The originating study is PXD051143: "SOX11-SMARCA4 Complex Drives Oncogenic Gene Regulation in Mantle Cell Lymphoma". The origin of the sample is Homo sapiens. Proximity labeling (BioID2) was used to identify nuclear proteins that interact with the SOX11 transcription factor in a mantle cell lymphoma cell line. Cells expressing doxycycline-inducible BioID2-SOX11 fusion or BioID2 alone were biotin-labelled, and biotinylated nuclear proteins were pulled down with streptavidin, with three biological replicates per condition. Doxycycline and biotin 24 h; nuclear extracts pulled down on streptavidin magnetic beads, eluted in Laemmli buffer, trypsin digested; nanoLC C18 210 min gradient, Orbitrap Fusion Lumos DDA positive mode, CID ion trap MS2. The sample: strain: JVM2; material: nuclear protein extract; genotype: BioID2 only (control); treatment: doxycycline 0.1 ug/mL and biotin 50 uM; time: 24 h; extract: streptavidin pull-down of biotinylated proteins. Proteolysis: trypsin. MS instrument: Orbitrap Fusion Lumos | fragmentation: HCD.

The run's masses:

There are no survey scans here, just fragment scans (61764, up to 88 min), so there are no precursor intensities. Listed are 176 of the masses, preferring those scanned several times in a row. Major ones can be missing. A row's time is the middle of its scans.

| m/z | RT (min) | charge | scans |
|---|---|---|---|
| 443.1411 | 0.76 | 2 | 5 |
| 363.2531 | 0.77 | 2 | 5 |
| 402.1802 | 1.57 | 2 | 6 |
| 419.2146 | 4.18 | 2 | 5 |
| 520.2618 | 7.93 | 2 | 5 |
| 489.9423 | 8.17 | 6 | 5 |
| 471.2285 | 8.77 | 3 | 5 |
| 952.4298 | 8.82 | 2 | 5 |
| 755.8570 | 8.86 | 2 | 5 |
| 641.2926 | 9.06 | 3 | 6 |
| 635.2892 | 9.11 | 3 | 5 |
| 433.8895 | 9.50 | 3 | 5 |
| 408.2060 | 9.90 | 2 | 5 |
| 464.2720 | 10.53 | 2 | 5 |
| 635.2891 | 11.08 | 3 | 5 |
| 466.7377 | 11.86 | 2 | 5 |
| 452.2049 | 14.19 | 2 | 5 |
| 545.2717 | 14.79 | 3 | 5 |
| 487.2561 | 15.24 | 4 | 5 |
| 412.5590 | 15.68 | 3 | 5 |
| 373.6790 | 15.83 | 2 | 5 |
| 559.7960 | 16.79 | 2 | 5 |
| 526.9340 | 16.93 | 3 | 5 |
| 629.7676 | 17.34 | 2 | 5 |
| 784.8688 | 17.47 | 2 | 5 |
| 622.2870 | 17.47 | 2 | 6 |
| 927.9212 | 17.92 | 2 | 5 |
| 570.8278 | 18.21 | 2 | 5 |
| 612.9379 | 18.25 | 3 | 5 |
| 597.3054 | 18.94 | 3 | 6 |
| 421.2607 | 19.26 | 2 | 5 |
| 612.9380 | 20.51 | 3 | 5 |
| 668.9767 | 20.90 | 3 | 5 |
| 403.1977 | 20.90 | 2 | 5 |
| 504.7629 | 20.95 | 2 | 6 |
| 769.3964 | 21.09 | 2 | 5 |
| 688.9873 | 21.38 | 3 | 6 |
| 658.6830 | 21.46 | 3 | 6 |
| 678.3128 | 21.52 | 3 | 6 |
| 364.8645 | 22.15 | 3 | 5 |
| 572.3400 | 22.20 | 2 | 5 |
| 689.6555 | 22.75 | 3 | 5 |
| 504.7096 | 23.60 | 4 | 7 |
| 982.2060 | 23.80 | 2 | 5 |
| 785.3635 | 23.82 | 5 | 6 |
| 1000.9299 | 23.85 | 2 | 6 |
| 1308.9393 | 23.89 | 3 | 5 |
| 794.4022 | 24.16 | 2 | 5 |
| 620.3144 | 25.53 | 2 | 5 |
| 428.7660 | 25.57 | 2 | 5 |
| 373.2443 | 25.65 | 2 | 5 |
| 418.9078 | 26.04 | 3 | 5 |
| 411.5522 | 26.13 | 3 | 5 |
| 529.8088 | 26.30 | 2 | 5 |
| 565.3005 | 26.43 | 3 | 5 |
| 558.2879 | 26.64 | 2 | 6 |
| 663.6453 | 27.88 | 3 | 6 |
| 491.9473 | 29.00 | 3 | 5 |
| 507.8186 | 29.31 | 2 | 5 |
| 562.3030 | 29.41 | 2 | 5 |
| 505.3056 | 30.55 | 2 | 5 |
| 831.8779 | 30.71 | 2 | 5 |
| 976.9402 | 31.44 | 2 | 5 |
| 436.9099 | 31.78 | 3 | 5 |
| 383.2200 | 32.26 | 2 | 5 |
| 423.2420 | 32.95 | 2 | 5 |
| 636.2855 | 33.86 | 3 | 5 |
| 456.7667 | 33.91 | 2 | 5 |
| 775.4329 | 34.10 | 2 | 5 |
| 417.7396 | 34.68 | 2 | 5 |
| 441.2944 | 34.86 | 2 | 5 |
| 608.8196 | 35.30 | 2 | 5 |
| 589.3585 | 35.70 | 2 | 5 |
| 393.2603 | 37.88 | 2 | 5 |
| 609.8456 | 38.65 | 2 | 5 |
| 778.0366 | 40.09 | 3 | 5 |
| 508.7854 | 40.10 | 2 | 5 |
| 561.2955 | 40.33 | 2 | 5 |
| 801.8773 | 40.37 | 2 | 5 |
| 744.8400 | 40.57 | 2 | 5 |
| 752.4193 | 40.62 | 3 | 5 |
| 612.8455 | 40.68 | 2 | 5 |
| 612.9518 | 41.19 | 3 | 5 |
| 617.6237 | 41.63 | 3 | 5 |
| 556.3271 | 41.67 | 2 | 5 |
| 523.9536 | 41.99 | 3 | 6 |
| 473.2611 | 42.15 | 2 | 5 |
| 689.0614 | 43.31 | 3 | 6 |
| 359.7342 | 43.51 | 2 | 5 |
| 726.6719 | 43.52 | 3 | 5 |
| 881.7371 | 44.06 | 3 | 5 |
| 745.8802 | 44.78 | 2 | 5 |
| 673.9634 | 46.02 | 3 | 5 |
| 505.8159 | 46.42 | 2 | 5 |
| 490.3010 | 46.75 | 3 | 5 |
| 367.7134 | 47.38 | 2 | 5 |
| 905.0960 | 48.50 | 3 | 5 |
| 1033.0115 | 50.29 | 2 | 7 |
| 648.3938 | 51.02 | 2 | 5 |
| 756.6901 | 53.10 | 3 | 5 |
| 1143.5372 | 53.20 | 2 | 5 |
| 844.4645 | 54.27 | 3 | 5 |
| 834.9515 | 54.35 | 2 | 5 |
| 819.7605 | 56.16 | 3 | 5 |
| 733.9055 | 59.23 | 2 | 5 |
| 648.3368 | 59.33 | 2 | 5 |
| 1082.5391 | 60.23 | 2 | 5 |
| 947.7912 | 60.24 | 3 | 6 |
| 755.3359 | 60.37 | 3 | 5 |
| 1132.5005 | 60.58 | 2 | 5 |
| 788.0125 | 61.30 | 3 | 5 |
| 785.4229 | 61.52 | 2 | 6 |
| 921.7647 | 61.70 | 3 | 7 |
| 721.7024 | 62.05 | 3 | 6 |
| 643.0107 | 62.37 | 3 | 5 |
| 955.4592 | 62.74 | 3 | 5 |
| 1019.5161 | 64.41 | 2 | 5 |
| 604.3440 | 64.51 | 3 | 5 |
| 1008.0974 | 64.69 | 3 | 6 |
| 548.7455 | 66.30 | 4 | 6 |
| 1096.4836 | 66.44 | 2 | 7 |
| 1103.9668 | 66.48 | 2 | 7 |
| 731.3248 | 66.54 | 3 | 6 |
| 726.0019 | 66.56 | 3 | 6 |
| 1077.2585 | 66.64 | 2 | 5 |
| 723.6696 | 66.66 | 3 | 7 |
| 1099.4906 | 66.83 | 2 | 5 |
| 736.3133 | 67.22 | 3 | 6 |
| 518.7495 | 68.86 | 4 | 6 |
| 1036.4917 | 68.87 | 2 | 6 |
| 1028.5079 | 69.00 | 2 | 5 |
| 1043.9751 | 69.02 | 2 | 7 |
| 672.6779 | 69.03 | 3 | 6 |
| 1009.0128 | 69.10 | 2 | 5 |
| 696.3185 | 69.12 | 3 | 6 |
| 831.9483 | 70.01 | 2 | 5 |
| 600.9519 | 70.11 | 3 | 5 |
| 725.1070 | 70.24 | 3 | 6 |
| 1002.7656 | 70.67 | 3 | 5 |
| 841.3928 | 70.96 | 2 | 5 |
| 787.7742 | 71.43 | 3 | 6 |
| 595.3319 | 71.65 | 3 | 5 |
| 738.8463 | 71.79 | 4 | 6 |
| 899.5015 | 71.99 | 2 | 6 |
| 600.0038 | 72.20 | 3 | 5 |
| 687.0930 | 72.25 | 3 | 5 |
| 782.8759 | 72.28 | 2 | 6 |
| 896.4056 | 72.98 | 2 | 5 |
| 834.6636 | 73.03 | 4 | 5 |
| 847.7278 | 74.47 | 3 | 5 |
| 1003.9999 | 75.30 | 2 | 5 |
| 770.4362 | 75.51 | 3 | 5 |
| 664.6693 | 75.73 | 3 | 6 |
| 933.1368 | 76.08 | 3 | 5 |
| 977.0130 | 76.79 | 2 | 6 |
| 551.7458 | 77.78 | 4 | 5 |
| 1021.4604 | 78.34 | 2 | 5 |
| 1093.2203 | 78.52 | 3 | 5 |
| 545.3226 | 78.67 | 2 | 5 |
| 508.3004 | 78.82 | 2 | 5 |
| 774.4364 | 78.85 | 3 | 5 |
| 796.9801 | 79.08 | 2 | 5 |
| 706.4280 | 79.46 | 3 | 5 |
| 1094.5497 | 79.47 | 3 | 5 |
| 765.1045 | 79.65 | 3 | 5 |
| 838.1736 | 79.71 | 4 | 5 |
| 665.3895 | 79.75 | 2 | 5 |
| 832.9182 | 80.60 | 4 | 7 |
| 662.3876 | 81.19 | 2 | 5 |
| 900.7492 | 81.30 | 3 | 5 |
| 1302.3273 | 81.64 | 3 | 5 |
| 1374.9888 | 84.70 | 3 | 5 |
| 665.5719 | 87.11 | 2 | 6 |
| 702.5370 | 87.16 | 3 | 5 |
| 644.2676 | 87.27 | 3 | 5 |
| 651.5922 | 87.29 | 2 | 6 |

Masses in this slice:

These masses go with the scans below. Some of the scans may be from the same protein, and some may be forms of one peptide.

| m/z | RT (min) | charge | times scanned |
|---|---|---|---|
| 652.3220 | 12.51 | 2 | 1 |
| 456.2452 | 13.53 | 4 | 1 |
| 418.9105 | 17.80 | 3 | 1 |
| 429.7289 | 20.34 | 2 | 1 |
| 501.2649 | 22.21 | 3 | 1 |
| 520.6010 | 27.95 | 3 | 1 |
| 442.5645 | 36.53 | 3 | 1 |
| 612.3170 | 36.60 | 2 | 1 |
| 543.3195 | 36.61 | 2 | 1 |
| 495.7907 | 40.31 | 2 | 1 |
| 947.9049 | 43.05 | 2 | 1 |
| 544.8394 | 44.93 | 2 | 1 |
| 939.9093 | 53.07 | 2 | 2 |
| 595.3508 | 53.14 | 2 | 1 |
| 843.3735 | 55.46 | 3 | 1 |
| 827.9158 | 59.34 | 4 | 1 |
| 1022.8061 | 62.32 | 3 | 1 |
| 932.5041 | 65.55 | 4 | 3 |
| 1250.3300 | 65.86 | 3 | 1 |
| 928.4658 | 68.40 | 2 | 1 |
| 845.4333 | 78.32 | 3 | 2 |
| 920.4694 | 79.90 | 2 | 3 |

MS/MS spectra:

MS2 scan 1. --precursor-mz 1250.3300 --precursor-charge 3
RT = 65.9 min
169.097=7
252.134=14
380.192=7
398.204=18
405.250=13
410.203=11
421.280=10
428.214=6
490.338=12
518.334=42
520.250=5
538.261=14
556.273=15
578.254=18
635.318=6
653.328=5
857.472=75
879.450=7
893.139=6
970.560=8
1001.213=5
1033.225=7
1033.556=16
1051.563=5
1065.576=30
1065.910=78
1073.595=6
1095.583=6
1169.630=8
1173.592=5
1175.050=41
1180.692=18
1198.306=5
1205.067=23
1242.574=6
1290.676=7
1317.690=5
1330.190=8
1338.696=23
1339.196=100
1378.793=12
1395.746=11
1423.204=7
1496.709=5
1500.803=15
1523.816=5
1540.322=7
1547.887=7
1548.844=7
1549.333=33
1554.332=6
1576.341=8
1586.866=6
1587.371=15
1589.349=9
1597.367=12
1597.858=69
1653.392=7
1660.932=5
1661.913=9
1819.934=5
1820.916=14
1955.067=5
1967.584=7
Candidate sequences:
1) ASPATQPPPLLPPSATGPDATVGGPAPTPLLPPSATASVK, carrying a sodium ion in place of a proton (+21.982 Da) at an undetermined site, 40%
2) something else, 60%
Peak annotations: y9 = 857.472 | y10 = 970.560 | y12 = 1180.692 | y14 = 1378.793 | y18 = 1660.932 | y29^2 = 1338.696 | y33^2 = 1548.844 | y34^2 = 1597.367 | b5 = 428.214 | b6 = 556.273 | b7 = 653.328 | b11 = 1073.595 | y17-17 = 1586.866 | y29-17^2 = 1330.190 | y33-17^2 = 1540.322 | b5-18 = 410.203 | b6-18 = 538.261 | b7-18 = 635.318 | internal-PATQ = 398.204 | internal-PPPL = 405.250 | internal-PPLL = 421.280 | internal-PPPLL = 518.334

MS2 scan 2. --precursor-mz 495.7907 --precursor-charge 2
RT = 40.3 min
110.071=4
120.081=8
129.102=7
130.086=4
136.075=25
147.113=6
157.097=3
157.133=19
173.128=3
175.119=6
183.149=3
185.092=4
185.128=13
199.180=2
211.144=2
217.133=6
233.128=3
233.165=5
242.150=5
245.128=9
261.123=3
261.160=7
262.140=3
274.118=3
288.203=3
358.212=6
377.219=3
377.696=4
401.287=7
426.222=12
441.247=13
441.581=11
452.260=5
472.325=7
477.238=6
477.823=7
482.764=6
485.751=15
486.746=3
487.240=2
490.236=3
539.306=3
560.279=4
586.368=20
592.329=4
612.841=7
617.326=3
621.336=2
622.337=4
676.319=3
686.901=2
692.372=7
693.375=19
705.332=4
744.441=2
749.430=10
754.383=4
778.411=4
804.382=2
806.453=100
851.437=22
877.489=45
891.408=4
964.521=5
Candidate sequences:
1) LAGYNALLR, 99%
Peak annotations: y1 = 175.119 | y2 = 288.203 | y3 = 401.287 | y4 = 472.325 | y5 = 586.368 | y6 = 749.430 | y7 = 806.453 | y8 = 877.489 | b2 = 185.128 | b3 = 242.150 | a2 = 157.133 | Y immonium = 136.075

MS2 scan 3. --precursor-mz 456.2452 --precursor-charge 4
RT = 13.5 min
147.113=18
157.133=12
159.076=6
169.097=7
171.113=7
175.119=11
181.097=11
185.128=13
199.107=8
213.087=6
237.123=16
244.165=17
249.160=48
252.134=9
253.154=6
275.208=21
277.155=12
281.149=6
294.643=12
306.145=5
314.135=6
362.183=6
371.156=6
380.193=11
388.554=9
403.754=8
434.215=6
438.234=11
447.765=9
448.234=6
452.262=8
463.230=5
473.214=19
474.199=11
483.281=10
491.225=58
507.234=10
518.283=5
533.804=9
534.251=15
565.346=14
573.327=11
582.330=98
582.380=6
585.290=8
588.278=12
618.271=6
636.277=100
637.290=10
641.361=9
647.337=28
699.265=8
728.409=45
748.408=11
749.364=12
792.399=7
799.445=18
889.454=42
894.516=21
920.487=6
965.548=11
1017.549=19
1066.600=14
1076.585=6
Candidate sequences:
1) FGTGQPAPTAPRPPGDKK, 99%
Peak annotations: y1 = 147.113 | y2 = 275.208 | y6 = 641.361 | y8 = 894.516 | y8^2 = 447.765 | y9 = 965.548 | y9^2 = 483.281 | y10 = 1066.600 | y10^2 = 533.804 | y11^2 = 582.330 | y11^3 = 388.554 | b3 = 306.145 | b5 = 491.225 | b6 = 588.278 | y11-18^2 = 573.327 | b5-18 = 473.214 | b5-17 = 474.199 | a5 = 463.230 | internal-PPG = 252.134 | internal-PAPTA = 438.234

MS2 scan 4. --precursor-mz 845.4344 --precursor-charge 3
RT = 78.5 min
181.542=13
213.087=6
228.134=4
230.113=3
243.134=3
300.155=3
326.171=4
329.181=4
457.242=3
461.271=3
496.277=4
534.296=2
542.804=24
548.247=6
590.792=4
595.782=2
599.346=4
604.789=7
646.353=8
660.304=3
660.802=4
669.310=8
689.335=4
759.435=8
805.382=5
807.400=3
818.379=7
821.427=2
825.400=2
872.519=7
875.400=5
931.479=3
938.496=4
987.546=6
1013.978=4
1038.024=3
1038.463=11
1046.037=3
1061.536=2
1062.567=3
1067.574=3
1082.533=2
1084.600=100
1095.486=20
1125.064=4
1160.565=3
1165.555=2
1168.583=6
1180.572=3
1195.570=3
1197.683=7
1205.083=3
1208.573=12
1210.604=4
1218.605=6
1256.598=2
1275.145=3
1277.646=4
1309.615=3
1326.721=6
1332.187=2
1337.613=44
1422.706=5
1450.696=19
Candidate sequences:
1) ERQQFEGYGLEIPDILNASNLK, 99%
Peak annotations: y4 = 461.271 | y6 = 646.353 | y7 = 759.435 | y8 = 872.519 | y9 = 987.546 | y10 = 1084.600 | y10^2 = 542.804 | y11 = 1197.683 | y11^2 = 599.346 | y12 = 1326.721 | b5 = 689.335 | b6 = 818.379 | b7 = 875.400 | b8 = 1038.463 | b9 = 1095.486 | b9^2 = 548.247 | b10 = 1208.573 | b10^2 = 604.789 | b11 = 1337.613 | b11^2 = 669.310 | b12 = 1450.696 | y10-17 = 1067.574 | b10-18^2 = 595.782 | b11-18^2 = 660.304 | b11-17^2 = 660.802 | a10 = 1180.572 | a11 = 1309.615 | a12 = 1422.706 | internal-PD = 213.087 | internal-LN = 228.134 | internal-LE = 243.134 | internal-GLE = 300.155 | internal-IPD = 326.171

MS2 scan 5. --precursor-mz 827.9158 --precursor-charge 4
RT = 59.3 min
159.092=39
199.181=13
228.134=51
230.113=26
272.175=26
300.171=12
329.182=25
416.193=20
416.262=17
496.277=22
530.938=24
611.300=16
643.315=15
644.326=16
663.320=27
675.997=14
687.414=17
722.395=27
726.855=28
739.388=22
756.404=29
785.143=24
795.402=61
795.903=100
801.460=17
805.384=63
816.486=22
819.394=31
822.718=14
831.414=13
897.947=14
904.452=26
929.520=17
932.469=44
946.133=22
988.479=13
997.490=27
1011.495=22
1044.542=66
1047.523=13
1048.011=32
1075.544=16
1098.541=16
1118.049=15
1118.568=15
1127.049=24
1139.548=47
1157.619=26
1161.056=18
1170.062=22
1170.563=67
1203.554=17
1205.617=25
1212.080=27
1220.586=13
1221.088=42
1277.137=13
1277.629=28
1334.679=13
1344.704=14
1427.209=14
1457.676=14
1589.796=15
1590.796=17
Candidate sequences: none found
Part of the spectrum fits: ILNAHM(+15.99)DSLQWIDQNSALLQR (3+, m/z 828.09): y3 = 416.262 | y6 = 687.414 | y7 = 801.460 | y8 = 929.520 | b9 = 1011.495 | y9 = 1044.542 | b10 = 1139.548

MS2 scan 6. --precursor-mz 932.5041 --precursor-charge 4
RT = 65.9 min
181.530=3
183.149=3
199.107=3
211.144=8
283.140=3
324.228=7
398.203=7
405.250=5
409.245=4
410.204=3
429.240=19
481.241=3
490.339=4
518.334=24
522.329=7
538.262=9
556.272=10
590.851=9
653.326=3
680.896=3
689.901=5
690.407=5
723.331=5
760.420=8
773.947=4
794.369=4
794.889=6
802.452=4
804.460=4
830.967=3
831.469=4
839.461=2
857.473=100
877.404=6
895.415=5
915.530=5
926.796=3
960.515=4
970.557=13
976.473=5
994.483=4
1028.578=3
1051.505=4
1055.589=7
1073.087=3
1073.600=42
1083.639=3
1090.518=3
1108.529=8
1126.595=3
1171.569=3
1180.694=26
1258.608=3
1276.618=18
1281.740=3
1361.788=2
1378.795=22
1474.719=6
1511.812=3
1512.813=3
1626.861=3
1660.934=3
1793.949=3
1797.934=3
Candidate sequences:
1) ASPATQPPPLLPPSATGPDATVGGPAPTPLLPPSATASVK, 90%
Peak annotations: y8 = 760.420 | y9 = 857.473 | y9^2 = 429.240 | y10 = 970.557 | y11 = 1083.639 | y12 = 1180.694 | y12^2 = 590.851 | y13 = 1281.740 | y14 = 1378.795 | y14^2 = 689.901 | y16^2 = 773.947 | y17^2 = 802.452 | y18 = 1660.934 | y18^2 = 830.967 | b6 = 556.272 | b7 = 653.326 | b10 = 960.515 | b11 = 1073.600 | y9-18 = 839.461 | y14-18^2 = 680.896 | b5-18 = 410.204 | b6-18 = 538.262 | b11-18 = 1055.589 | internal-PL-28 = 183.149 | internal-PT = 199.107 | internal-PL = 211.144 | internal-GGPA = 283.140 | internal-PLL = 324.228 | internal-PATQ = 398.203 | internal-PPPL = 405.250 | internal-PTPL = 409.245 | internal-PPPLL = 518.334 | internal-PTPLL = 522.329 | y14^2+i = 690.407 | y18^2+i = 831.469

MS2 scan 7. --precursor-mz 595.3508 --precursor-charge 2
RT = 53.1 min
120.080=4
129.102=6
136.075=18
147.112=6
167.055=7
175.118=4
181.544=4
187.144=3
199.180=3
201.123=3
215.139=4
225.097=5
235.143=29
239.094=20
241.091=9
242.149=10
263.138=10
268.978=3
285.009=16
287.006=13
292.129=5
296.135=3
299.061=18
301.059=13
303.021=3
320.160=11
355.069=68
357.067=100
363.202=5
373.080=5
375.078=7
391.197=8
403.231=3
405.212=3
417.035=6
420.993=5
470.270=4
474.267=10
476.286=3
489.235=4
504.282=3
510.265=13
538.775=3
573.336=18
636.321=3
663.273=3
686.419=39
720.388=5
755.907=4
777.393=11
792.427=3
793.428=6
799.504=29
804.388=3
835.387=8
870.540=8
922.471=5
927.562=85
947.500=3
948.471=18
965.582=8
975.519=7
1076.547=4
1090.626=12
Candidate sequences:
1) VYGAILVAVER, 99%
Peak annotations: y1 = 175.118 | y3 = 403.231 | y4 = 474.267 | y5 = 573.336 | y6 = 686.419 | y7 = 799.504 | y8 = 870.540 | y9 = 927.562 | y10 = 1090.626 | b2 = 263.138 | b3 = 320.160 | b4 = 391.197 | b5 = 504.282 | a2 = 235.143 | a4 = 363.202 | a5 = 476.286 | internal-GAI = 242.149 | internal-YGA = 292.129 | internal-YGAI = 405.212 | Y immonium = 136.075

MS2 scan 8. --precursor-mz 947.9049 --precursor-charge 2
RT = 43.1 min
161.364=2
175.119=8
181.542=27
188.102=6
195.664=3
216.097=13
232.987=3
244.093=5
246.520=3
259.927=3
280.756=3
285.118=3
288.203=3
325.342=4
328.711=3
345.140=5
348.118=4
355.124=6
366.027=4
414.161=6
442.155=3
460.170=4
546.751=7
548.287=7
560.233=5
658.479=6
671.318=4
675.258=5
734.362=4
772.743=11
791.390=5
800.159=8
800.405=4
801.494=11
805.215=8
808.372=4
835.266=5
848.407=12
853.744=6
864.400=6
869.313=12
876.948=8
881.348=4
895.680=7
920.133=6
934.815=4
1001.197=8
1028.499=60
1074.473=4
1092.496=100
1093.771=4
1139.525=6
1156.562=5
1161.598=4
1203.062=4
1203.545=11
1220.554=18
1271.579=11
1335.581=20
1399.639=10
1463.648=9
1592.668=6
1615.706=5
Candidate sequences:
1) NTSEQDQPM(+15.99)GGWEMIR, 99%
Peak annotations: y1 = 175.119 | y2 = 288.203 | y4 = 548.287 | y5 = 734.362 | y6 = 791.390 | y7 = 848.407 | y9 = 1092.496 | y9^2 = 546.751 | y10 = 1220.554 | y11 = 1335.581 | y12 = 1463.648 | y13 = 1592.668 | b2 = 216.097 | b5 = 560.233 | b6 = 675.258 | y9-64 = 1028.499 | y10-64 = 1156.562 | y11-64 = 1271.579 | y12-64 = 1399.639 | y14-64 = 1615.706 | b3-18 = 285.118 | b4-18 = 414.161 | a2 = 188.102 | internal-QD = 244.093 | internal-SEQ = 345.140 | internal-SEQD = 460.170

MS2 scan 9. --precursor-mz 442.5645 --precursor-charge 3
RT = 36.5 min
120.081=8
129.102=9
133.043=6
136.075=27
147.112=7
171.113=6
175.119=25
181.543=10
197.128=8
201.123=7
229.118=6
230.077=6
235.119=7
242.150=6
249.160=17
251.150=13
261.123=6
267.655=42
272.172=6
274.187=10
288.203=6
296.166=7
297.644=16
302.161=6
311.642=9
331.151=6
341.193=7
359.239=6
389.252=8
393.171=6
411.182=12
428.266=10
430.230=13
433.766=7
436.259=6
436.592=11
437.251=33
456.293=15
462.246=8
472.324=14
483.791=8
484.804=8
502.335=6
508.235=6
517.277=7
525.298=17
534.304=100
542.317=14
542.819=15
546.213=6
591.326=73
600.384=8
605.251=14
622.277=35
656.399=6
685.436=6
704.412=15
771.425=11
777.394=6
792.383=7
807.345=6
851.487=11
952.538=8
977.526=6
Candidate sequences:
1) NPHLC(+57.02)LGPYVR, 99%
Peak annotations: y1 = 175.119 | y2 = 274.187 | y3 = 437.251 | y4 = 534.304 | y4^2 = 267.655 | y5 = 591.326 | y5^2 = 296.166 | y6 = 704.412 | y8 = 977.526 | b4 = 462.246 | b5 = 622.277 | b5^2 = 311.642 | b7 = 792.383 | y4-17 = 517.277 | b3-18 = 331.151 | b5-17 = 605.251 | internal-LG = 171.113 | internal-PH = 235.119 | internal-HL = 251.150 | internal-PY = 261.123 | internal-HLC(+57.02) = 411.182 | internal-PHLC(+57.02) = 508.235 | C(cam) immonium = 133.043 | Y immonium = 136.075

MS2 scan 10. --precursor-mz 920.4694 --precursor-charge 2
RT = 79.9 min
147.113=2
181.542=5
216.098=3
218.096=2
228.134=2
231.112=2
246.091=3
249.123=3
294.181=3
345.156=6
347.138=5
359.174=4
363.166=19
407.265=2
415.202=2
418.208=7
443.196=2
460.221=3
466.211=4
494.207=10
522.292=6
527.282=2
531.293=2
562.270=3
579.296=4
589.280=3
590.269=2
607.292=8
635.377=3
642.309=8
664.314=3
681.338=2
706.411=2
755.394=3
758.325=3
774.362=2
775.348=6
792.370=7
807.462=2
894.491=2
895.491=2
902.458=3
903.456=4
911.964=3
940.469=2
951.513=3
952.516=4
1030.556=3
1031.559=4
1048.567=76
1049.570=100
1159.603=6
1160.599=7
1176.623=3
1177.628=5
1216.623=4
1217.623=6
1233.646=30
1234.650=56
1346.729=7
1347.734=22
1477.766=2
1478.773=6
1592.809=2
Candidate sequences:
1) FTNMLGQPGSTALDLFK, 99%
Peak annotations: y1 = 147.113 | y2 = 294.181 | y3 = 407.265 | y4 = 522.292 | y5 = 635.377 | y6 = 706.411 | y7 = 807.462 | y8 = 894.491 | y9 = 951.513 | y10 = 1048.567 | y11 = 1176.623 | y12 = 1233.646 | y13 = 1346.729 | y14 = 1477.766 | b2 = 249.123 | b3 = 363.166 | b4 = 494.207 | b5 = 607.292 | b6 = 664.314 | b7 = 792.370 | y10-18 = 1030.556 | y11-17 = 1159.603 | y12-17 = 1216.623 | b2-18 = 231.112 | b3-18 = 345.156 | b5-18 = 589.280 | b5-17 = 590.269 | b7-18 = 774.362 | b7-17 = 775.348 | a4 = 466.211 | a5 = 579.296 | internal-TN = 216.098 | internal-NM-28 = 218.096 | internal-NM = 246.091 | internal-TNM = 347.138 | internal-NML = 359.174 | internal-TNML = 460.221 | internal-PGSTAL = 527.282 | y9+i = 952.516 | y11-17+i = 1160.599 | y12-17+i = 1217.623

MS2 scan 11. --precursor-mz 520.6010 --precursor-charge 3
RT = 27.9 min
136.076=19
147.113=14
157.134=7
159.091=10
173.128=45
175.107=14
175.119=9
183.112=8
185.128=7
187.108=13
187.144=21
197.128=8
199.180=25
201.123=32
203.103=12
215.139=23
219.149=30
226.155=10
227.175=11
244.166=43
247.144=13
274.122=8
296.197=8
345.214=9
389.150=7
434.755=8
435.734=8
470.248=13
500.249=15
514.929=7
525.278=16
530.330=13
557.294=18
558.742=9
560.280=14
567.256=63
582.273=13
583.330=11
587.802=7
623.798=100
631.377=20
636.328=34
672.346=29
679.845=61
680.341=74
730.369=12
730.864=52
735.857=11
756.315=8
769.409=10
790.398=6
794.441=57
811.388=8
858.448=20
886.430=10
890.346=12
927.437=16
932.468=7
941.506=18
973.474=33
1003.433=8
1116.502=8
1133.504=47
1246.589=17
Candidate sequences:
1) VTILC(+57.02)DK(+58.01)FSGHPK, 75%
2) something else, 25%
Peak annotations: y1 = 147.113 | y2 = 244.166 | y5 = 525.278 | y6 = 672.346 | y7 = 858.448 | y8 = 973.474 | y9 = 1133.504 | y9^2 = 567.256 | y10 = 1246.589 | y10^2 = 623.798 | y11^2 = 680.341 | y12^2 = 730.864 | b2 = 201.123 | y2-18 = 226.155 | y9-17^2 = 558.742 | b2-18 = 183.112 | b3-18 = 296.197 | a2 = 173.128 | p-17^3 = 514.929 | internal-TI-28 = 187.144 | internal-TI-18 = 197.128 | internal-IL-28 = 199.180 | internal-TI = 215.139 | internal-IL = 227.175 | internal-LC(+57.02) = 274.122 | internal-LC(+57.02)D = 389.150

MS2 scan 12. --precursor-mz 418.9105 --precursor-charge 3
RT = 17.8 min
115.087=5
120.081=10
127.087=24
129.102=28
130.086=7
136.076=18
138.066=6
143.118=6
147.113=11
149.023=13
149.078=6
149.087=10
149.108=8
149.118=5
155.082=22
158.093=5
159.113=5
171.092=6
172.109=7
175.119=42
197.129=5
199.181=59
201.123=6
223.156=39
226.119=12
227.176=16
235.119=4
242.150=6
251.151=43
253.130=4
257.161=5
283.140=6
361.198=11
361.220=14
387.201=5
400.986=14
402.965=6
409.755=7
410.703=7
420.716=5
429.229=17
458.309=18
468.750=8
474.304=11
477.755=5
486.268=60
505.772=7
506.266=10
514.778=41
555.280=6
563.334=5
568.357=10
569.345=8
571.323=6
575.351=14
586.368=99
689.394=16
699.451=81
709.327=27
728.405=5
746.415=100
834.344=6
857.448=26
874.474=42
Candidate sequences:
1) ILGPQGNTIK(+58.01)R, 75%
2) something else, 25%
Peak annotations: y1 = 175.119 | y2 = 361.220 | y3 = 474.304 | y4 = 575.351 | y5 = 689.394 | y6 = 746.415 | y7 = 874.474 | y8^2 = 486.268 | y9^2 = 514.778 | y10^2 = 571.323 | b2 = 227.176 | y1-17 = 158.093 | y6-18 = 728.405 | y7-17 = 857.448 | y7-17^2 = 429.229 | y8-17^2 = 477.755 | y9-18^2 = 505.772 | y9-17^2 = 506.266 | a2 = 199.181 | internal-GP-28 = 127.087 | internal-GP = 155.082 | internal-PQ = 226.119 | internal-GPQ = 283.140

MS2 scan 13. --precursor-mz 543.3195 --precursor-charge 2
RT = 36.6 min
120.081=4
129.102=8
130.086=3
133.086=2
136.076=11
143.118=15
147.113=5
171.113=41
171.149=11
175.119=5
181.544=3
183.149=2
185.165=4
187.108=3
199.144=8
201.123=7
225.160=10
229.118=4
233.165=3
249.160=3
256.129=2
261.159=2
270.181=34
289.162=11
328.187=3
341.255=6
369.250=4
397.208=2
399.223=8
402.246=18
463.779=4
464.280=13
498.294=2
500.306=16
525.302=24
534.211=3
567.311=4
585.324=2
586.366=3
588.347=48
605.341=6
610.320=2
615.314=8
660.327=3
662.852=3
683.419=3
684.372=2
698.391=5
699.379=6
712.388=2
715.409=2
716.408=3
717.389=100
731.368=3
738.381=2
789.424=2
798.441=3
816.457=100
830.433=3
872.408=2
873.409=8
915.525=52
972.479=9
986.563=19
Candidate sequences:
1) VAVVESVIGGR, 99%
Peak annotations: y1 = 175.119 | y3 = 289.162 | y4 = 402.246 | y6 = 588.347 | y7 = 717.389 | y8 = 816.457 | y9 = 915.525 | y10 = 986.563 | b2 = 171.113 | b3 = 270.181 | b4 = 369.250 | b5 = 498.294 | b6 = 585.324 | y7-18 = 699.379 | y8-18 = 798.441 | b6-18 = 567.311 | a2 = 143.118 | a4 = 341.255 | internal-VV-28 = 171.149 | internal-SV = 187.108 | internal-VV = 199.144 | internal-VE-28 = 201.123 | internal-VE = 229.118 | internal-VVE = 328.187 | internal-AVVE = 399.223

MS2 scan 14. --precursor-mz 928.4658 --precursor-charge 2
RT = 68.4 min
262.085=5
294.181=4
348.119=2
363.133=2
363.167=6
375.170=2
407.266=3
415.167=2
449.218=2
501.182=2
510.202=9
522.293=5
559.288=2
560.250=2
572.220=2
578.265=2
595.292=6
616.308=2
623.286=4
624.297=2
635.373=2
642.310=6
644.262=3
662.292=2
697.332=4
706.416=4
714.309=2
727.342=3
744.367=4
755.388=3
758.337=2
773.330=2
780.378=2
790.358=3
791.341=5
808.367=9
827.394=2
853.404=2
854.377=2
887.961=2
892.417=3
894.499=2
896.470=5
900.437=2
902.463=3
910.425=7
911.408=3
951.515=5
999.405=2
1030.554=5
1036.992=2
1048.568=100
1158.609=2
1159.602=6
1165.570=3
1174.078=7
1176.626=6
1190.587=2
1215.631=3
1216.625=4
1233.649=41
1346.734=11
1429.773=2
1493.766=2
Compared with scan 10, the neutral mass is about 15.99 Da heavier. The peaks in common include that scan's y5, y6, y8, y9, y10, y11, y12 and y13. Moved by the same mass: scan 10's b4 to 510.202, b5 to 623.286, b7 to 808.367, y14 to 1493.766.
Candidate sequences:
1) FTNM(+15.99)LGQPGSTALDLFK, 99%
Peak annotations: y2 = 294.181 | y3 = 407.266 | y4 = 522.293 | y5 = 635.373 | y6 = 706.416 | y8 = 894.499 | y9 = 951.515 | y10 = 1048.568 | y11 = 1176.626 | y12 = 1233.649 | y13 = 1346.734 | y14 = 1493.766 | b3 = 363.167 | b4 = 510.202 | b5 = 623.286 | b7 = 808.367 | y10-18 = 1030.554 | y11-18 = 1158.609 | y11-17 = 1159.602 | y12-18 = 1215.631 | y12-17 = 1216.625 | y14-64 = 1429.773 | b5-64 = 559.288 | b6-64 = 616.308 | b6-18 = 662.292 | b7-64 = 744.367 | b7-18 = 790.358 | b7-17 = 791.341 | a5 = 595.292 | p-64^2 = 896.470 | internal-NM(+15.99) = 262.085 | internal-TNM(+15.99) = 363.133 | internal-NM(+15.99)L = 375.170

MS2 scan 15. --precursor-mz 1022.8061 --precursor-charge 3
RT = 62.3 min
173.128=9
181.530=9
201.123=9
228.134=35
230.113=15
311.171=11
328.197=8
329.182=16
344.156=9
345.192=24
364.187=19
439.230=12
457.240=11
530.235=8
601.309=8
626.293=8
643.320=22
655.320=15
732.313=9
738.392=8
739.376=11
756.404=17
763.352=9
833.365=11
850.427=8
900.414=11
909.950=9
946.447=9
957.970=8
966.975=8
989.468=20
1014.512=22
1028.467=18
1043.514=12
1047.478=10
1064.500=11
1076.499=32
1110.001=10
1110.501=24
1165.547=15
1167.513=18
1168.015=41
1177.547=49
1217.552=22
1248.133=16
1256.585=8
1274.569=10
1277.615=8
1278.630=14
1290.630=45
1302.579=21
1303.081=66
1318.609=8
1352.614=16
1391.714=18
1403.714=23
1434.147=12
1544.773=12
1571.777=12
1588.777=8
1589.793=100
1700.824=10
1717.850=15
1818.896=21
Candidate sequences:
1) SIYVGNVDYGATAEELEAHFHGC(+57.02)GSVNR(+14.02), 35%
2) something else, 65%
Peak annotations: y7 = 763.352 | y8 = 900.414 | y9 = 1047.478 | y19^2 = 1028.467 | y20^2 = 1110.001 | y21^2 = 1167.513 | y24^2 = 1302.579 | b2 = 201.123 | b3 = 364.187 | a2 = 173.128 | y20^2+i = 1110.501 | y21^2+i = 1168.015

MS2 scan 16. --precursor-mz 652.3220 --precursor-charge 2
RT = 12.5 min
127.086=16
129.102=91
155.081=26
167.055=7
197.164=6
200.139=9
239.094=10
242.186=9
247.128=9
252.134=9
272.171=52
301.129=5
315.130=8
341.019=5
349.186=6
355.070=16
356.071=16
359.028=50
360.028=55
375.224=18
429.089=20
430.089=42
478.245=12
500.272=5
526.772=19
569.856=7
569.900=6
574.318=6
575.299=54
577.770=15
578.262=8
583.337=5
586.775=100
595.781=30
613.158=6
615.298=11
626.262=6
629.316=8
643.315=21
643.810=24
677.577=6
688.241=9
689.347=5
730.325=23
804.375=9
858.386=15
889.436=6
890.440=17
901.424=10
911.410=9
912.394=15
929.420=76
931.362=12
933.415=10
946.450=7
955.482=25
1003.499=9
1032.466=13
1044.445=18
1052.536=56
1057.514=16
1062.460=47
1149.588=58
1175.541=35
Candidate sequences:
1) KLEEDDQAKDI, 99%
Peak annotations: y2 = 247.128 | y3 = 375.224 | y5 = 574.318 | y6 = 689.347 | y7 = 804.375 | y8 = 933.415 | y9 = 1062.460 | y10 = 1175.541 | b2 = 242.186 | b4 = 500.272 | b5 = 615.298 | b6 = 730.325 | b7 = 858.386 | b8 = 929.420 | b9 = 1057.514 | b10^2 = 586.775 | y9-18 = 1044.445 | b8-18 = 911.410 | b8-17 = 912.394 | b10-18^2 = 577.770 | b10-17^2 = 578.262 | a8 = 901.424 | p-18^2 = 643.315 | p-17^2 = 643.810 | internal-DQA = 315.130

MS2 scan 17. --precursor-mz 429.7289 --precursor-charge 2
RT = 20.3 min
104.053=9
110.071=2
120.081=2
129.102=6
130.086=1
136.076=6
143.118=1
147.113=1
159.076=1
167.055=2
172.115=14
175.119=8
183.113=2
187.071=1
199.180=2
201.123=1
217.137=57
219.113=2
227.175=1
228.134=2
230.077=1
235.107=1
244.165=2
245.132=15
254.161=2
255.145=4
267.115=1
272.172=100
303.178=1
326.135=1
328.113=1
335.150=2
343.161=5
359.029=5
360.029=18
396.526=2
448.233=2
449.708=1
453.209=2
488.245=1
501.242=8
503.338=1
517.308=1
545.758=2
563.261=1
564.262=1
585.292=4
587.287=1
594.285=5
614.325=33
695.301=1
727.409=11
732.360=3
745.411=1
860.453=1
Candidate sequences:
1) MIINDPR, 98%
Peak annotations: y1 = 175.119 | y2 = 272.172 | y4 = 501.242 | y5 = 614.325 | y6 = 727.409 | b2 = 245.132 | b5 = 587.287 | y2-18 = 254.161 | y2-17 = 255.145 | a2 = 217.137 | internal-II-28 = 199.180 | internal-II = 227.175 | internal-IN = 228.134 | internal-ND = 230.077 | internal-IND = 343.161 | M immonium = 104.053

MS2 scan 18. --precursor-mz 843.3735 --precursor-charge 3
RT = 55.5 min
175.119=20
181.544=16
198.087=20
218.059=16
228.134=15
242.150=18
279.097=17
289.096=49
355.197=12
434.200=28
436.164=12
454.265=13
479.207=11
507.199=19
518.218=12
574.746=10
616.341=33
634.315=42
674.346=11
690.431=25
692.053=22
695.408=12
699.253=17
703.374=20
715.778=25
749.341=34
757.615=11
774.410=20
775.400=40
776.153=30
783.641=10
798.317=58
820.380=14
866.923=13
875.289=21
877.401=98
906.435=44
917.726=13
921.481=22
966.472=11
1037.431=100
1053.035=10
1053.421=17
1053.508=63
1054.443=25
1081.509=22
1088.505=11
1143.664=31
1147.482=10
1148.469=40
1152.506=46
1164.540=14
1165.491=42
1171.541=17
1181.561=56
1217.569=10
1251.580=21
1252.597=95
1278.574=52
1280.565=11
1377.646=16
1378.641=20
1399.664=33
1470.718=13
Candidate sequences:
1) VEDGAQQC(+57.02)LDC(+57.02)GLC(+57.02)FASPGSLSR selected as M+1, 90%
Peak annotations: y1 = 175.119 | y6 = 616.341 | y7 = 703.374 | y8 = 774.410 | y9 = 921.481 | y10 = 1081.509 | y15^2 = 820.380

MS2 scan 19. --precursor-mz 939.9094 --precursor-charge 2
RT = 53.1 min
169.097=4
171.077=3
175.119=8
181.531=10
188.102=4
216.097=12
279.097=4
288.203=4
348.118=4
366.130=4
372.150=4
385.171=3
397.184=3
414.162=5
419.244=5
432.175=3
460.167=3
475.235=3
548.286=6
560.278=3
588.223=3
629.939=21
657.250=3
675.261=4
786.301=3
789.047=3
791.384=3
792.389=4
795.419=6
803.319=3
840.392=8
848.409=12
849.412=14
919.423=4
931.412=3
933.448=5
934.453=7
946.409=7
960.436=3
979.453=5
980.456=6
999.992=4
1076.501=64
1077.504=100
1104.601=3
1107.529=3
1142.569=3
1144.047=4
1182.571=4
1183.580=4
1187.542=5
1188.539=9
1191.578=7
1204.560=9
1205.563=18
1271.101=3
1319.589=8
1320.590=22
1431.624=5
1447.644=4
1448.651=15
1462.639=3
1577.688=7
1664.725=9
Compared with scan 8, this peptide measures about 15.99 Da lighter. Shared peaks include scan 8's b2, b6, y1, y2, y4, y6 and y7. Shifted by that mass: scan 8's y9 to 1076.501, y10 to 1204.560, y11 to 1319.589, y12 to 1447.644.
Candidate sequences:
1) NTSEQDQPMGGWEMIR, 99%
Peak annotations: y1 = 175.119 | y2 = 288.203 | y3 = 419.244 | y4 = 548.286 | y6 = 791.384 | y7 = 848.409 | y8 = 979.453 | y9 = 1076.501 | y10 = 1204.560 | y11 = 1319.589 | y12 = 1447.644 | b2 = 216.097 | b4 = 432.175 | b6 = 675.261 | b7 = 803.319 | y10-17 = 1187.542 | b4-18 = 414.162 | b6-18 = 657.250 | a2 = 188.102 | internal-QDQ = 372.150 | internal-SEQD = 460.167

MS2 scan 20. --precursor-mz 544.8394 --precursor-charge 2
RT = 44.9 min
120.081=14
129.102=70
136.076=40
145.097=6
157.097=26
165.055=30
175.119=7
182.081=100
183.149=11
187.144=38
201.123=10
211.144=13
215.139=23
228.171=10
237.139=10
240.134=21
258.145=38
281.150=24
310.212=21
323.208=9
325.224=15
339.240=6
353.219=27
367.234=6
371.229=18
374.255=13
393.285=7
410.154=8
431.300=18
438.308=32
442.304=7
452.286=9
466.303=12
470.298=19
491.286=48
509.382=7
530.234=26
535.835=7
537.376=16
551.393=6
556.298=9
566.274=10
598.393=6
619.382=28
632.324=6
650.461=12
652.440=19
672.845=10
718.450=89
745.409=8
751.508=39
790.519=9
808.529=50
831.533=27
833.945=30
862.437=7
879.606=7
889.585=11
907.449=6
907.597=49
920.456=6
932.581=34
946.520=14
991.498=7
Candidate sequences:
1) GVTIVKPIVY, 99%
Peak annotations: y1 = 182.081 | y2 = 281.150 | y4 = 491.286 | y5 = 619.382 | y6 = 718.450 | y7 = 831.533 | y8 = 932.581 | b2 = 157.097 | b3 = 258.145 | b4 = 371.229 | b5 = 470.298 | b6 = 598.393 | b8 = 808.529 | b9 = 907.597 | b3-18 = 240.134 | b4-18 = 353.219 | b5-18 = 452.286 | b8-18 = 790.519 | b9-18 = 889.585 | a2 = 129.102 | a5 = 442.304 | a9 = 879.606 | p-18^2 = 535.835 | internal-PI-28 = 183.149 | internal-TI-28 = 187.144 | internal-VT = 201.123 | internal-PI = 211.144 | internal-TI = 215.139 | internal-VK = 228.171 | internal-PIV = 310.212 | internal-VKP = 325.224 | internal-KPI = 339.240 | internal-IVKP = 438.308 | Y immonium = 136.076

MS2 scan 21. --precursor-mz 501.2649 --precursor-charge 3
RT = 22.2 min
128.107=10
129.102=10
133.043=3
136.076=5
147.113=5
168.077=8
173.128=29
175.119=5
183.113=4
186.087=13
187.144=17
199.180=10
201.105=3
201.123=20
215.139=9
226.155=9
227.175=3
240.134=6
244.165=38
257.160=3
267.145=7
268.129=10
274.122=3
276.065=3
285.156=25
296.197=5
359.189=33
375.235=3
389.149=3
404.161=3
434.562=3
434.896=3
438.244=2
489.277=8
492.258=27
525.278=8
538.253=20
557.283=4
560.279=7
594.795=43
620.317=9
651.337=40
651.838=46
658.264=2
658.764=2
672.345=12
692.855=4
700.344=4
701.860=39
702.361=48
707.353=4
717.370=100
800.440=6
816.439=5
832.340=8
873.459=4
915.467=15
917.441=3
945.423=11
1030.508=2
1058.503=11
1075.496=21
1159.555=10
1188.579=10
Candidate sequences:
1) VTILC(+57.02)DKFSGHPK, 99%
Peak annotations: y1 = 147.113 | y2 = 244.165 | y4 = 438.244 | y5 = 525.278 | y6 = 672.345 | y7 = 800.440 | y8 = 915.467 | y9 = 1075.496 | y9^2 = 538.253 | y10 = 1188.579 | y10^2 = 594.795 | y11^2 = 651.337 | y11^3 = 434.562 | y12^2 = 701.860 | b2 = 201.123 | y1-18 = 129.102 | y2-18 = 226.155 | y12-18^2 = 692.855 | b2-18 = 183.113 | b3-18 = 296.197 | a2 = 173.128 | internal-TI-28 = 187.144 | internal-IL-28 = 199.180 | internal-TI = 215.139 | internal-IL = 227.175 | internal-LC(+57.02) = 274.122 | internal-C(+57.02)D = 276.065 | internal-LC(+57.02)D = 389.149 | internal-C(+57.02)DK = 404.161 | C(cam) immonium = 133.043 | y11^3+i = 434.896 | y11^2+i = 651.838 | y12^2+i = 702.361

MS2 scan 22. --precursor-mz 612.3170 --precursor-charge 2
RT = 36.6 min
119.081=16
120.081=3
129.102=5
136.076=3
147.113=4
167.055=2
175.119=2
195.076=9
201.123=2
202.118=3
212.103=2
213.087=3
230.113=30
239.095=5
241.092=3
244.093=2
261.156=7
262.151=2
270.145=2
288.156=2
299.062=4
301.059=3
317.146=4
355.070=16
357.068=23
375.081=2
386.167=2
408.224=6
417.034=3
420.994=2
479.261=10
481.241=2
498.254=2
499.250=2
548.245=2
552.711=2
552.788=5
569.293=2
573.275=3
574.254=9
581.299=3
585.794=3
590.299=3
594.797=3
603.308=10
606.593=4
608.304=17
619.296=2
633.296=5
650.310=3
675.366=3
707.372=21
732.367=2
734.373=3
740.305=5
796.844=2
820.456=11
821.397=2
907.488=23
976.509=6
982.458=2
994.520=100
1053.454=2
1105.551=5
Candidate sequences:
1) TQSSLVEAFNK, 99%
Peak annotations: y1 = 147.113 | y2 = 261.156 | y3 = 408.224 | y4 = 479.261 | y5 = 608.304 | y6 = 707.372 | y7 = 820.456 | y8 = 907.488 | y9 = 994.520 | b2 = 230.113 | b3 = 317.146 | y1-18 = 129.102 | y5-18 = 590.299 | y9-18 = 976.509 | y10-17 = 1105.551 | y10-18^2 = 552.788 | b2-18 = 212.103 | b2-17 = 213.087 | b4-18 = 386.167 | b5-18 = 499.250 | a2 = 202.118 | p-18^2 = 603.308 | internal-SL = 201.123 | internal-SSL-18 = 270.145 | internal-SSL = 288.156 | F immonium = 120.081

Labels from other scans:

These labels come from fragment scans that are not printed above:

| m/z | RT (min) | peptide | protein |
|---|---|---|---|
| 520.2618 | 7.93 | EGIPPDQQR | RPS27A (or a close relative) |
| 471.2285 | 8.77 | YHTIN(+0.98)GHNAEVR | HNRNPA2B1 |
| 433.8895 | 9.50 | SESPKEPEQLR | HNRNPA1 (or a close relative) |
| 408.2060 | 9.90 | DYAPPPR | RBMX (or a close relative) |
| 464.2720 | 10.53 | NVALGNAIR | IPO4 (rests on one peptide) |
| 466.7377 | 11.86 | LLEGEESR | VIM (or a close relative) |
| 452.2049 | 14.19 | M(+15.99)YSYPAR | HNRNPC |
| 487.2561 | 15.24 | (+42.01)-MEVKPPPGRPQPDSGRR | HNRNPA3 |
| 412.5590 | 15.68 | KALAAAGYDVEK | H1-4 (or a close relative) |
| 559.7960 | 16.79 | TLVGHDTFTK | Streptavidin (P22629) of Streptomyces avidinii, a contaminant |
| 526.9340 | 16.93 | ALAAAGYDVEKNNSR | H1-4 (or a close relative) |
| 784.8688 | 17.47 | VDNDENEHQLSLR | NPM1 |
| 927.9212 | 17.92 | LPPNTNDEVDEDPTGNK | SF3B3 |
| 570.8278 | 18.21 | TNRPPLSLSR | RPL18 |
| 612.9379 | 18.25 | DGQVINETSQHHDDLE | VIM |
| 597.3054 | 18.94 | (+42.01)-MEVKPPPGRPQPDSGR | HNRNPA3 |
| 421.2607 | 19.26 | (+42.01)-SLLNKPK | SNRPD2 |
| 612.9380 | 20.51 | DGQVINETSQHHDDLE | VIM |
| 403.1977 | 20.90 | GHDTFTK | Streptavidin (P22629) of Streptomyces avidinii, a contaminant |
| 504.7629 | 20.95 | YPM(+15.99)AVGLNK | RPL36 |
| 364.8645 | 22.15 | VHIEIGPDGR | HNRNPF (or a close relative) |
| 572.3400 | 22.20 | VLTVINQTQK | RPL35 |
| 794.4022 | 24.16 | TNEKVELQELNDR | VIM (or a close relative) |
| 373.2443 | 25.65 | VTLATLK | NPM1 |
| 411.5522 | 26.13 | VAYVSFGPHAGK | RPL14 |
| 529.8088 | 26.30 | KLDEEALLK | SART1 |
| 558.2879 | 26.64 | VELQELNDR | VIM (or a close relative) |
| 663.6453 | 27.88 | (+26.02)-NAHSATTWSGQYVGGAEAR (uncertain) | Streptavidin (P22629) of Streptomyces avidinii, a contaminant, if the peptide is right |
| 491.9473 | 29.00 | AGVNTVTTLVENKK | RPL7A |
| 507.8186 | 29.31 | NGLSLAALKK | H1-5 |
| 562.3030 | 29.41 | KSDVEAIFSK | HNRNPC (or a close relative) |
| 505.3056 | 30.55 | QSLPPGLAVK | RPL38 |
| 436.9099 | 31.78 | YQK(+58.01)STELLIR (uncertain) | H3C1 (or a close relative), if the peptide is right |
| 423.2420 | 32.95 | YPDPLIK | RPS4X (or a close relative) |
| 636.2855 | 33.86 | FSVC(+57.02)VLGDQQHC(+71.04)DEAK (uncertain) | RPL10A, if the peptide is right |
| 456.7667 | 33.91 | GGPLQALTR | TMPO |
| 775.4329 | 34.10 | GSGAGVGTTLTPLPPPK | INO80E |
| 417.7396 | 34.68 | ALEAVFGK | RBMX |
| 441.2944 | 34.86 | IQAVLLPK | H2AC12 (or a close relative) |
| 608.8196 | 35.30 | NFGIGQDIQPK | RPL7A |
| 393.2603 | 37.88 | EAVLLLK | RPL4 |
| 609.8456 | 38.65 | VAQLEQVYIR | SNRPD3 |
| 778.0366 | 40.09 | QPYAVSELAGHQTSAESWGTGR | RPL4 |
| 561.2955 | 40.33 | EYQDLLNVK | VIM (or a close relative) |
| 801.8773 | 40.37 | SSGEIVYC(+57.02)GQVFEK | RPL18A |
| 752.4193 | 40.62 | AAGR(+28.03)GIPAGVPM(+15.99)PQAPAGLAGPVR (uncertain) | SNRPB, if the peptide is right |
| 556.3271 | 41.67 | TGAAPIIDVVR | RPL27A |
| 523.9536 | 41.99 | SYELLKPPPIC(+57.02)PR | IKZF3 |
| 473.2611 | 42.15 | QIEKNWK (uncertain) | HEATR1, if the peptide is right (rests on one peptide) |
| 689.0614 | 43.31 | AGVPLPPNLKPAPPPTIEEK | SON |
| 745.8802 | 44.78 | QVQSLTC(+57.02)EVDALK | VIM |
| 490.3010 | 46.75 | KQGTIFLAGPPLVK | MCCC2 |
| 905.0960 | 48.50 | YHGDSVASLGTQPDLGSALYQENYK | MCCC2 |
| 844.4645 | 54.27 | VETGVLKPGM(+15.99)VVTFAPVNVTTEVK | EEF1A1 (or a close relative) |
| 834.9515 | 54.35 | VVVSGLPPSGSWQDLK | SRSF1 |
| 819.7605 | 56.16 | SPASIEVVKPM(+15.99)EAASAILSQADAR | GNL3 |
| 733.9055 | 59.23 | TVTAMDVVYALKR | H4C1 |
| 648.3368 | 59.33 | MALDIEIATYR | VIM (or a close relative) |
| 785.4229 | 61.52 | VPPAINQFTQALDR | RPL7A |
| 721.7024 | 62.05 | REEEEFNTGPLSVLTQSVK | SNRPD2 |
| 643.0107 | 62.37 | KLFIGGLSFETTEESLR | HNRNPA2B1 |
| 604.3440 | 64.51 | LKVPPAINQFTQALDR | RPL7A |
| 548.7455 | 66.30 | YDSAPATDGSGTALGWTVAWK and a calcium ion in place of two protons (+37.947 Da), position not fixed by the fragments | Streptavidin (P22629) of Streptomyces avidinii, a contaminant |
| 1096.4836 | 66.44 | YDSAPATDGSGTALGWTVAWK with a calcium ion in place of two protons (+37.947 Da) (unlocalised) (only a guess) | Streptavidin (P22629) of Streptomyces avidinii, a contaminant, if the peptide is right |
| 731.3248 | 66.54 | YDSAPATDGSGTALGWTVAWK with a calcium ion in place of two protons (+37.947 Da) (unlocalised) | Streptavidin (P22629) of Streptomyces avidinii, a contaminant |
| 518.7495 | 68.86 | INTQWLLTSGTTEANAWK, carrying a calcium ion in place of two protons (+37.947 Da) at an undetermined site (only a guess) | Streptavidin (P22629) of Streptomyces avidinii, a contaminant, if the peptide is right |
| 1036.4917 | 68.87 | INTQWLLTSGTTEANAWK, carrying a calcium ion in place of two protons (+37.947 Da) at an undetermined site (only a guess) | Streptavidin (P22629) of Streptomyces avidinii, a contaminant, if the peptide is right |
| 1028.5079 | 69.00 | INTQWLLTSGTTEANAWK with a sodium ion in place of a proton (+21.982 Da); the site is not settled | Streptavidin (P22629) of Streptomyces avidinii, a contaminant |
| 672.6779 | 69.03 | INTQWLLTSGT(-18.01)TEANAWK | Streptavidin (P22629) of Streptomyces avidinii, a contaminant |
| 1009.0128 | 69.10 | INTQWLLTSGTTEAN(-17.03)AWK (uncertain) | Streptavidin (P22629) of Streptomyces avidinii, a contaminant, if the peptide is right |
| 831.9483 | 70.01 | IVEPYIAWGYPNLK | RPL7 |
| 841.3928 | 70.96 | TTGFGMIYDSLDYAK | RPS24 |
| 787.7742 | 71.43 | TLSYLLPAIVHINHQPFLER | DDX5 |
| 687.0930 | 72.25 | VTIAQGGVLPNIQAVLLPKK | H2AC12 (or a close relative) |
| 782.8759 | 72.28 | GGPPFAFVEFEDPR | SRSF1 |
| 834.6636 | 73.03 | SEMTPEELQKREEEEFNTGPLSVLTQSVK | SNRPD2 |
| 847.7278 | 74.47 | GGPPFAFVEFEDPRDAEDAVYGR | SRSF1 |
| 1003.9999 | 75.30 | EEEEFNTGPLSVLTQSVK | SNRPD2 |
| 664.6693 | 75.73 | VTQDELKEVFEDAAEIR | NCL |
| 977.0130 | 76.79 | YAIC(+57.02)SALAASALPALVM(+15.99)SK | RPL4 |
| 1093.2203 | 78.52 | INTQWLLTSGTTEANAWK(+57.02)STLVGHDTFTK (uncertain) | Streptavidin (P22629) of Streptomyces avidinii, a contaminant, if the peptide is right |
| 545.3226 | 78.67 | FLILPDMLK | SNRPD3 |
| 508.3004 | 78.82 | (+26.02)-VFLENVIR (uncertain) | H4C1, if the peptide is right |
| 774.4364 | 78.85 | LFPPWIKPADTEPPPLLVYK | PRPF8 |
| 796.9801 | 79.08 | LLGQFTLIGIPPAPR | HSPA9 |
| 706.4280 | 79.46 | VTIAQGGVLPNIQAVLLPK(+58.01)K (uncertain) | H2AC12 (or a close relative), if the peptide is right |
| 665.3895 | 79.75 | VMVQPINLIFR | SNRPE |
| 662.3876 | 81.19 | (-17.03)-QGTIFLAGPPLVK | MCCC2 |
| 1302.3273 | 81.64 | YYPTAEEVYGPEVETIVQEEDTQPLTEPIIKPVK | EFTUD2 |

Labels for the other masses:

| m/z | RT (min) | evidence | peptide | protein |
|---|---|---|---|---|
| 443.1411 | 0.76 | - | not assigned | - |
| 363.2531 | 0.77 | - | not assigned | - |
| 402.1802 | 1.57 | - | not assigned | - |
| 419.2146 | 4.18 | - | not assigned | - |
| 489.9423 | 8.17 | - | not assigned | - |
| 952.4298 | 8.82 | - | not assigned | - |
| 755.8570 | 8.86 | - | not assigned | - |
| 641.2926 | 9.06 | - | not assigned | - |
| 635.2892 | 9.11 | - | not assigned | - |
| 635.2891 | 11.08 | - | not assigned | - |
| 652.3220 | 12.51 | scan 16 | KLEEDDQAKDI | YEATS4 |
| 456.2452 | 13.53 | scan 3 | FGTGQPAPTAPRPPGDKK | TAF6L |
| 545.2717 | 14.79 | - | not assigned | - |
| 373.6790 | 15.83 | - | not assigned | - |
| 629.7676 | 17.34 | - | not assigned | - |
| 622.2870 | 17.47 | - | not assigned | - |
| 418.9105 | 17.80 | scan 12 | ILGPQGNTIK(+58.01)R (uncertain) | KHDRBS1, if the peptide is right |
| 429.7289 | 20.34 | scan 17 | MIINDPR | PRPF40A |
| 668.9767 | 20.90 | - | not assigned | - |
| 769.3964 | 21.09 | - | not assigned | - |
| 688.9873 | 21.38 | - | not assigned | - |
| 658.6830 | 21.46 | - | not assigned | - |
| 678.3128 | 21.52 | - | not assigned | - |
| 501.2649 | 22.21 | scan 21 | VTILC(+57.02)DKFSGHPK | PABPN1 (or a close relative) |
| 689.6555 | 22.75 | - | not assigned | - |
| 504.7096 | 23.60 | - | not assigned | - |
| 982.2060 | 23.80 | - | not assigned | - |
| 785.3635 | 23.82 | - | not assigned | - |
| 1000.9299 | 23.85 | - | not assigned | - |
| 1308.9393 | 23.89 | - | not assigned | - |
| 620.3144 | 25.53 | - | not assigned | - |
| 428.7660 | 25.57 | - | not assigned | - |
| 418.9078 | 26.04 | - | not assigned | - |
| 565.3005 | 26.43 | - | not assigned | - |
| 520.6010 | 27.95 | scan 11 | VTILC(+57.02)DK(+58.01)FSGHPK (uncertain) | PABPN1 (or a close relative), if the peptide is right |
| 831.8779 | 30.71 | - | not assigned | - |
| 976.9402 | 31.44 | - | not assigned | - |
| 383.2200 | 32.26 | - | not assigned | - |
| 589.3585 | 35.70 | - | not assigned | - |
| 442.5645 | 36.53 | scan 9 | NPHLC(+57.02)LGPYVR | TAF6L |
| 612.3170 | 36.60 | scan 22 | TQSSLVEAFNK | ZNF687 |
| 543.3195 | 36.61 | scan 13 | VAVVESVIGGR | MBTD1 |
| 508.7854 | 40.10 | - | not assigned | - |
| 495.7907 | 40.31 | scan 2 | LAGYNALLR | MBTD1 |
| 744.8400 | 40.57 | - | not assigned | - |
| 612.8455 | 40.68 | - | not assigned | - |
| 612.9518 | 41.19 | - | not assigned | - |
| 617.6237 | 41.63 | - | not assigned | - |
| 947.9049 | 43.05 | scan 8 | NTSEQDQPM(+15.99)GGWEMIR | LMNB1 |
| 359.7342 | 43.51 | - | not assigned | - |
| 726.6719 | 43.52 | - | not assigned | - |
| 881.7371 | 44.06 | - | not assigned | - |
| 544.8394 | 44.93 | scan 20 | GVTIVKPIVY | YEATS4 |
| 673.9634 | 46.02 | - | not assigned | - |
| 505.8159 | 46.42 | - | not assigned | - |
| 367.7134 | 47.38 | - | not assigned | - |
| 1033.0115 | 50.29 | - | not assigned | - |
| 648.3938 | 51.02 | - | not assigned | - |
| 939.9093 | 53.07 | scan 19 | NTSEQDQPMGGWEMIR | LMNB1 |
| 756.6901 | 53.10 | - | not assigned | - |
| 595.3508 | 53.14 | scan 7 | VYGAILVAVER | TAF6L |
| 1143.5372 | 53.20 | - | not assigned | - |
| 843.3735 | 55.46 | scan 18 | VEDGAQQC(+57.02)LDC(+57.02)GLC(+57.02)FASPGSLSR selected as M+1 | ZNF687 |
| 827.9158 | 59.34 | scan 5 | not assigned | - |
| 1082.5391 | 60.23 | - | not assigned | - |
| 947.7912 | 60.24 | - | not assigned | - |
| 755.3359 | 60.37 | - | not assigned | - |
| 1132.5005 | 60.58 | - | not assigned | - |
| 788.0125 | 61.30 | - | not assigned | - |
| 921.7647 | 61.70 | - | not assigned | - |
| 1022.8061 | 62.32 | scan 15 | SIYVGNVDYGATAEELEAHFHGC(+57.02)GSVNR(+14.02) (only a guess) | PABPN1 (or a close relative), if the peptide is right |
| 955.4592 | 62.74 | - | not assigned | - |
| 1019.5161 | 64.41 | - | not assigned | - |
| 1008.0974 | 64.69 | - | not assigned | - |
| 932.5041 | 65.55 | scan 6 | ASPATQPPPLLPPSATGPDATVGGPAPTPLLPPSATASVK | KHDRBS1 |
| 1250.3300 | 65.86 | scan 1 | ASPATQPPPLLPPSATGPDATVGGPAPTPLLPPSATASVK + a sodium ion in place of a proton (+21.982 Da) (site open) (only a guess) | KHDRBS1, if the peptide is right |
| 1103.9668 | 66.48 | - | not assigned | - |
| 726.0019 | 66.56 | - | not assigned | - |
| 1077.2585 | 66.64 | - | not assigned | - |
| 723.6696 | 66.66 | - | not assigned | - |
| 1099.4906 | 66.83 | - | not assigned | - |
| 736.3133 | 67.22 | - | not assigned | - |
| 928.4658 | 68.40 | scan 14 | FTNM(+15.99)LGQPGSTALDLFK | PRPF40A |
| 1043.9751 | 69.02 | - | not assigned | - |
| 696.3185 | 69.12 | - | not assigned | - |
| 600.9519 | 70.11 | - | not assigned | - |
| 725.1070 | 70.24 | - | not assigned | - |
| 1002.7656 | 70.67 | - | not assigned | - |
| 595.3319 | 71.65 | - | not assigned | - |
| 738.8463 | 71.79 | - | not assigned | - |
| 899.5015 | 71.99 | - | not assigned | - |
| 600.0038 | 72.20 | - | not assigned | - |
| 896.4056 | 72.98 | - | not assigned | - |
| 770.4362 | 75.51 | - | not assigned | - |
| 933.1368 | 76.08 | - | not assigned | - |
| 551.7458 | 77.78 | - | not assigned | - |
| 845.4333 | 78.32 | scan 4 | ERQQFEGYGLEIPDILNASNLK | TMA16 |
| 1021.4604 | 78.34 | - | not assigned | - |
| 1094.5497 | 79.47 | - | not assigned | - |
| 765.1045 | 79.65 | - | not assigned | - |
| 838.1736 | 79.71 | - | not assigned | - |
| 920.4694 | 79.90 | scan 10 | FTNMLGQPGSTALDLFK | PRPF40A |
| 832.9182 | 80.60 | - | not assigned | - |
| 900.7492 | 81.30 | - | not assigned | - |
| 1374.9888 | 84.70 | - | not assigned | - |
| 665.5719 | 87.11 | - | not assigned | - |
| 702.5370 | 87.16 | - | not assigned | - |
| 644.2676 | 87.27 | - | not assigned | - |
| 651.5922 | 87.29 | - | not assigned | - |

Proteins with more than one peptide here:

- Scans 2 and 13: 2 peptides of MBT domain-containing protein 1 (MBTD1, Q05BQ5). These scans cover residues 200-208 and 304-314 of its 628 residues.
- Scans 3, 7 and 9: 3 peptides of TAF6-like RNA polymerase II p300/CBP-associated factor-associated factor 65 kDa subunit 6L (TAF6L, Q9Y6J9). These scans cover residues 226-236, 358-368 and 456-473 of its 622 residues.
- Scans 10, 14 and 17: 2 peptides of Pre-mRNA-processing factor 40 homolog A (PRPF40A, O75400). These scans cover residues 421-427 and 646-662 of its 957 residues.
- Scans 16 and 20: 2 peptides of YEATS domain-containing protein 4 (YEATS4, O95619). These scans cover residues 18-27 and 217-227 of its 227 residues.
- Scans 18 and 22: 2 peptides of Zinc finger protein 687 (ZNF687, Q8N1G0). These scans cover residues 493-503 and 1130-1152 of its 1237 residues.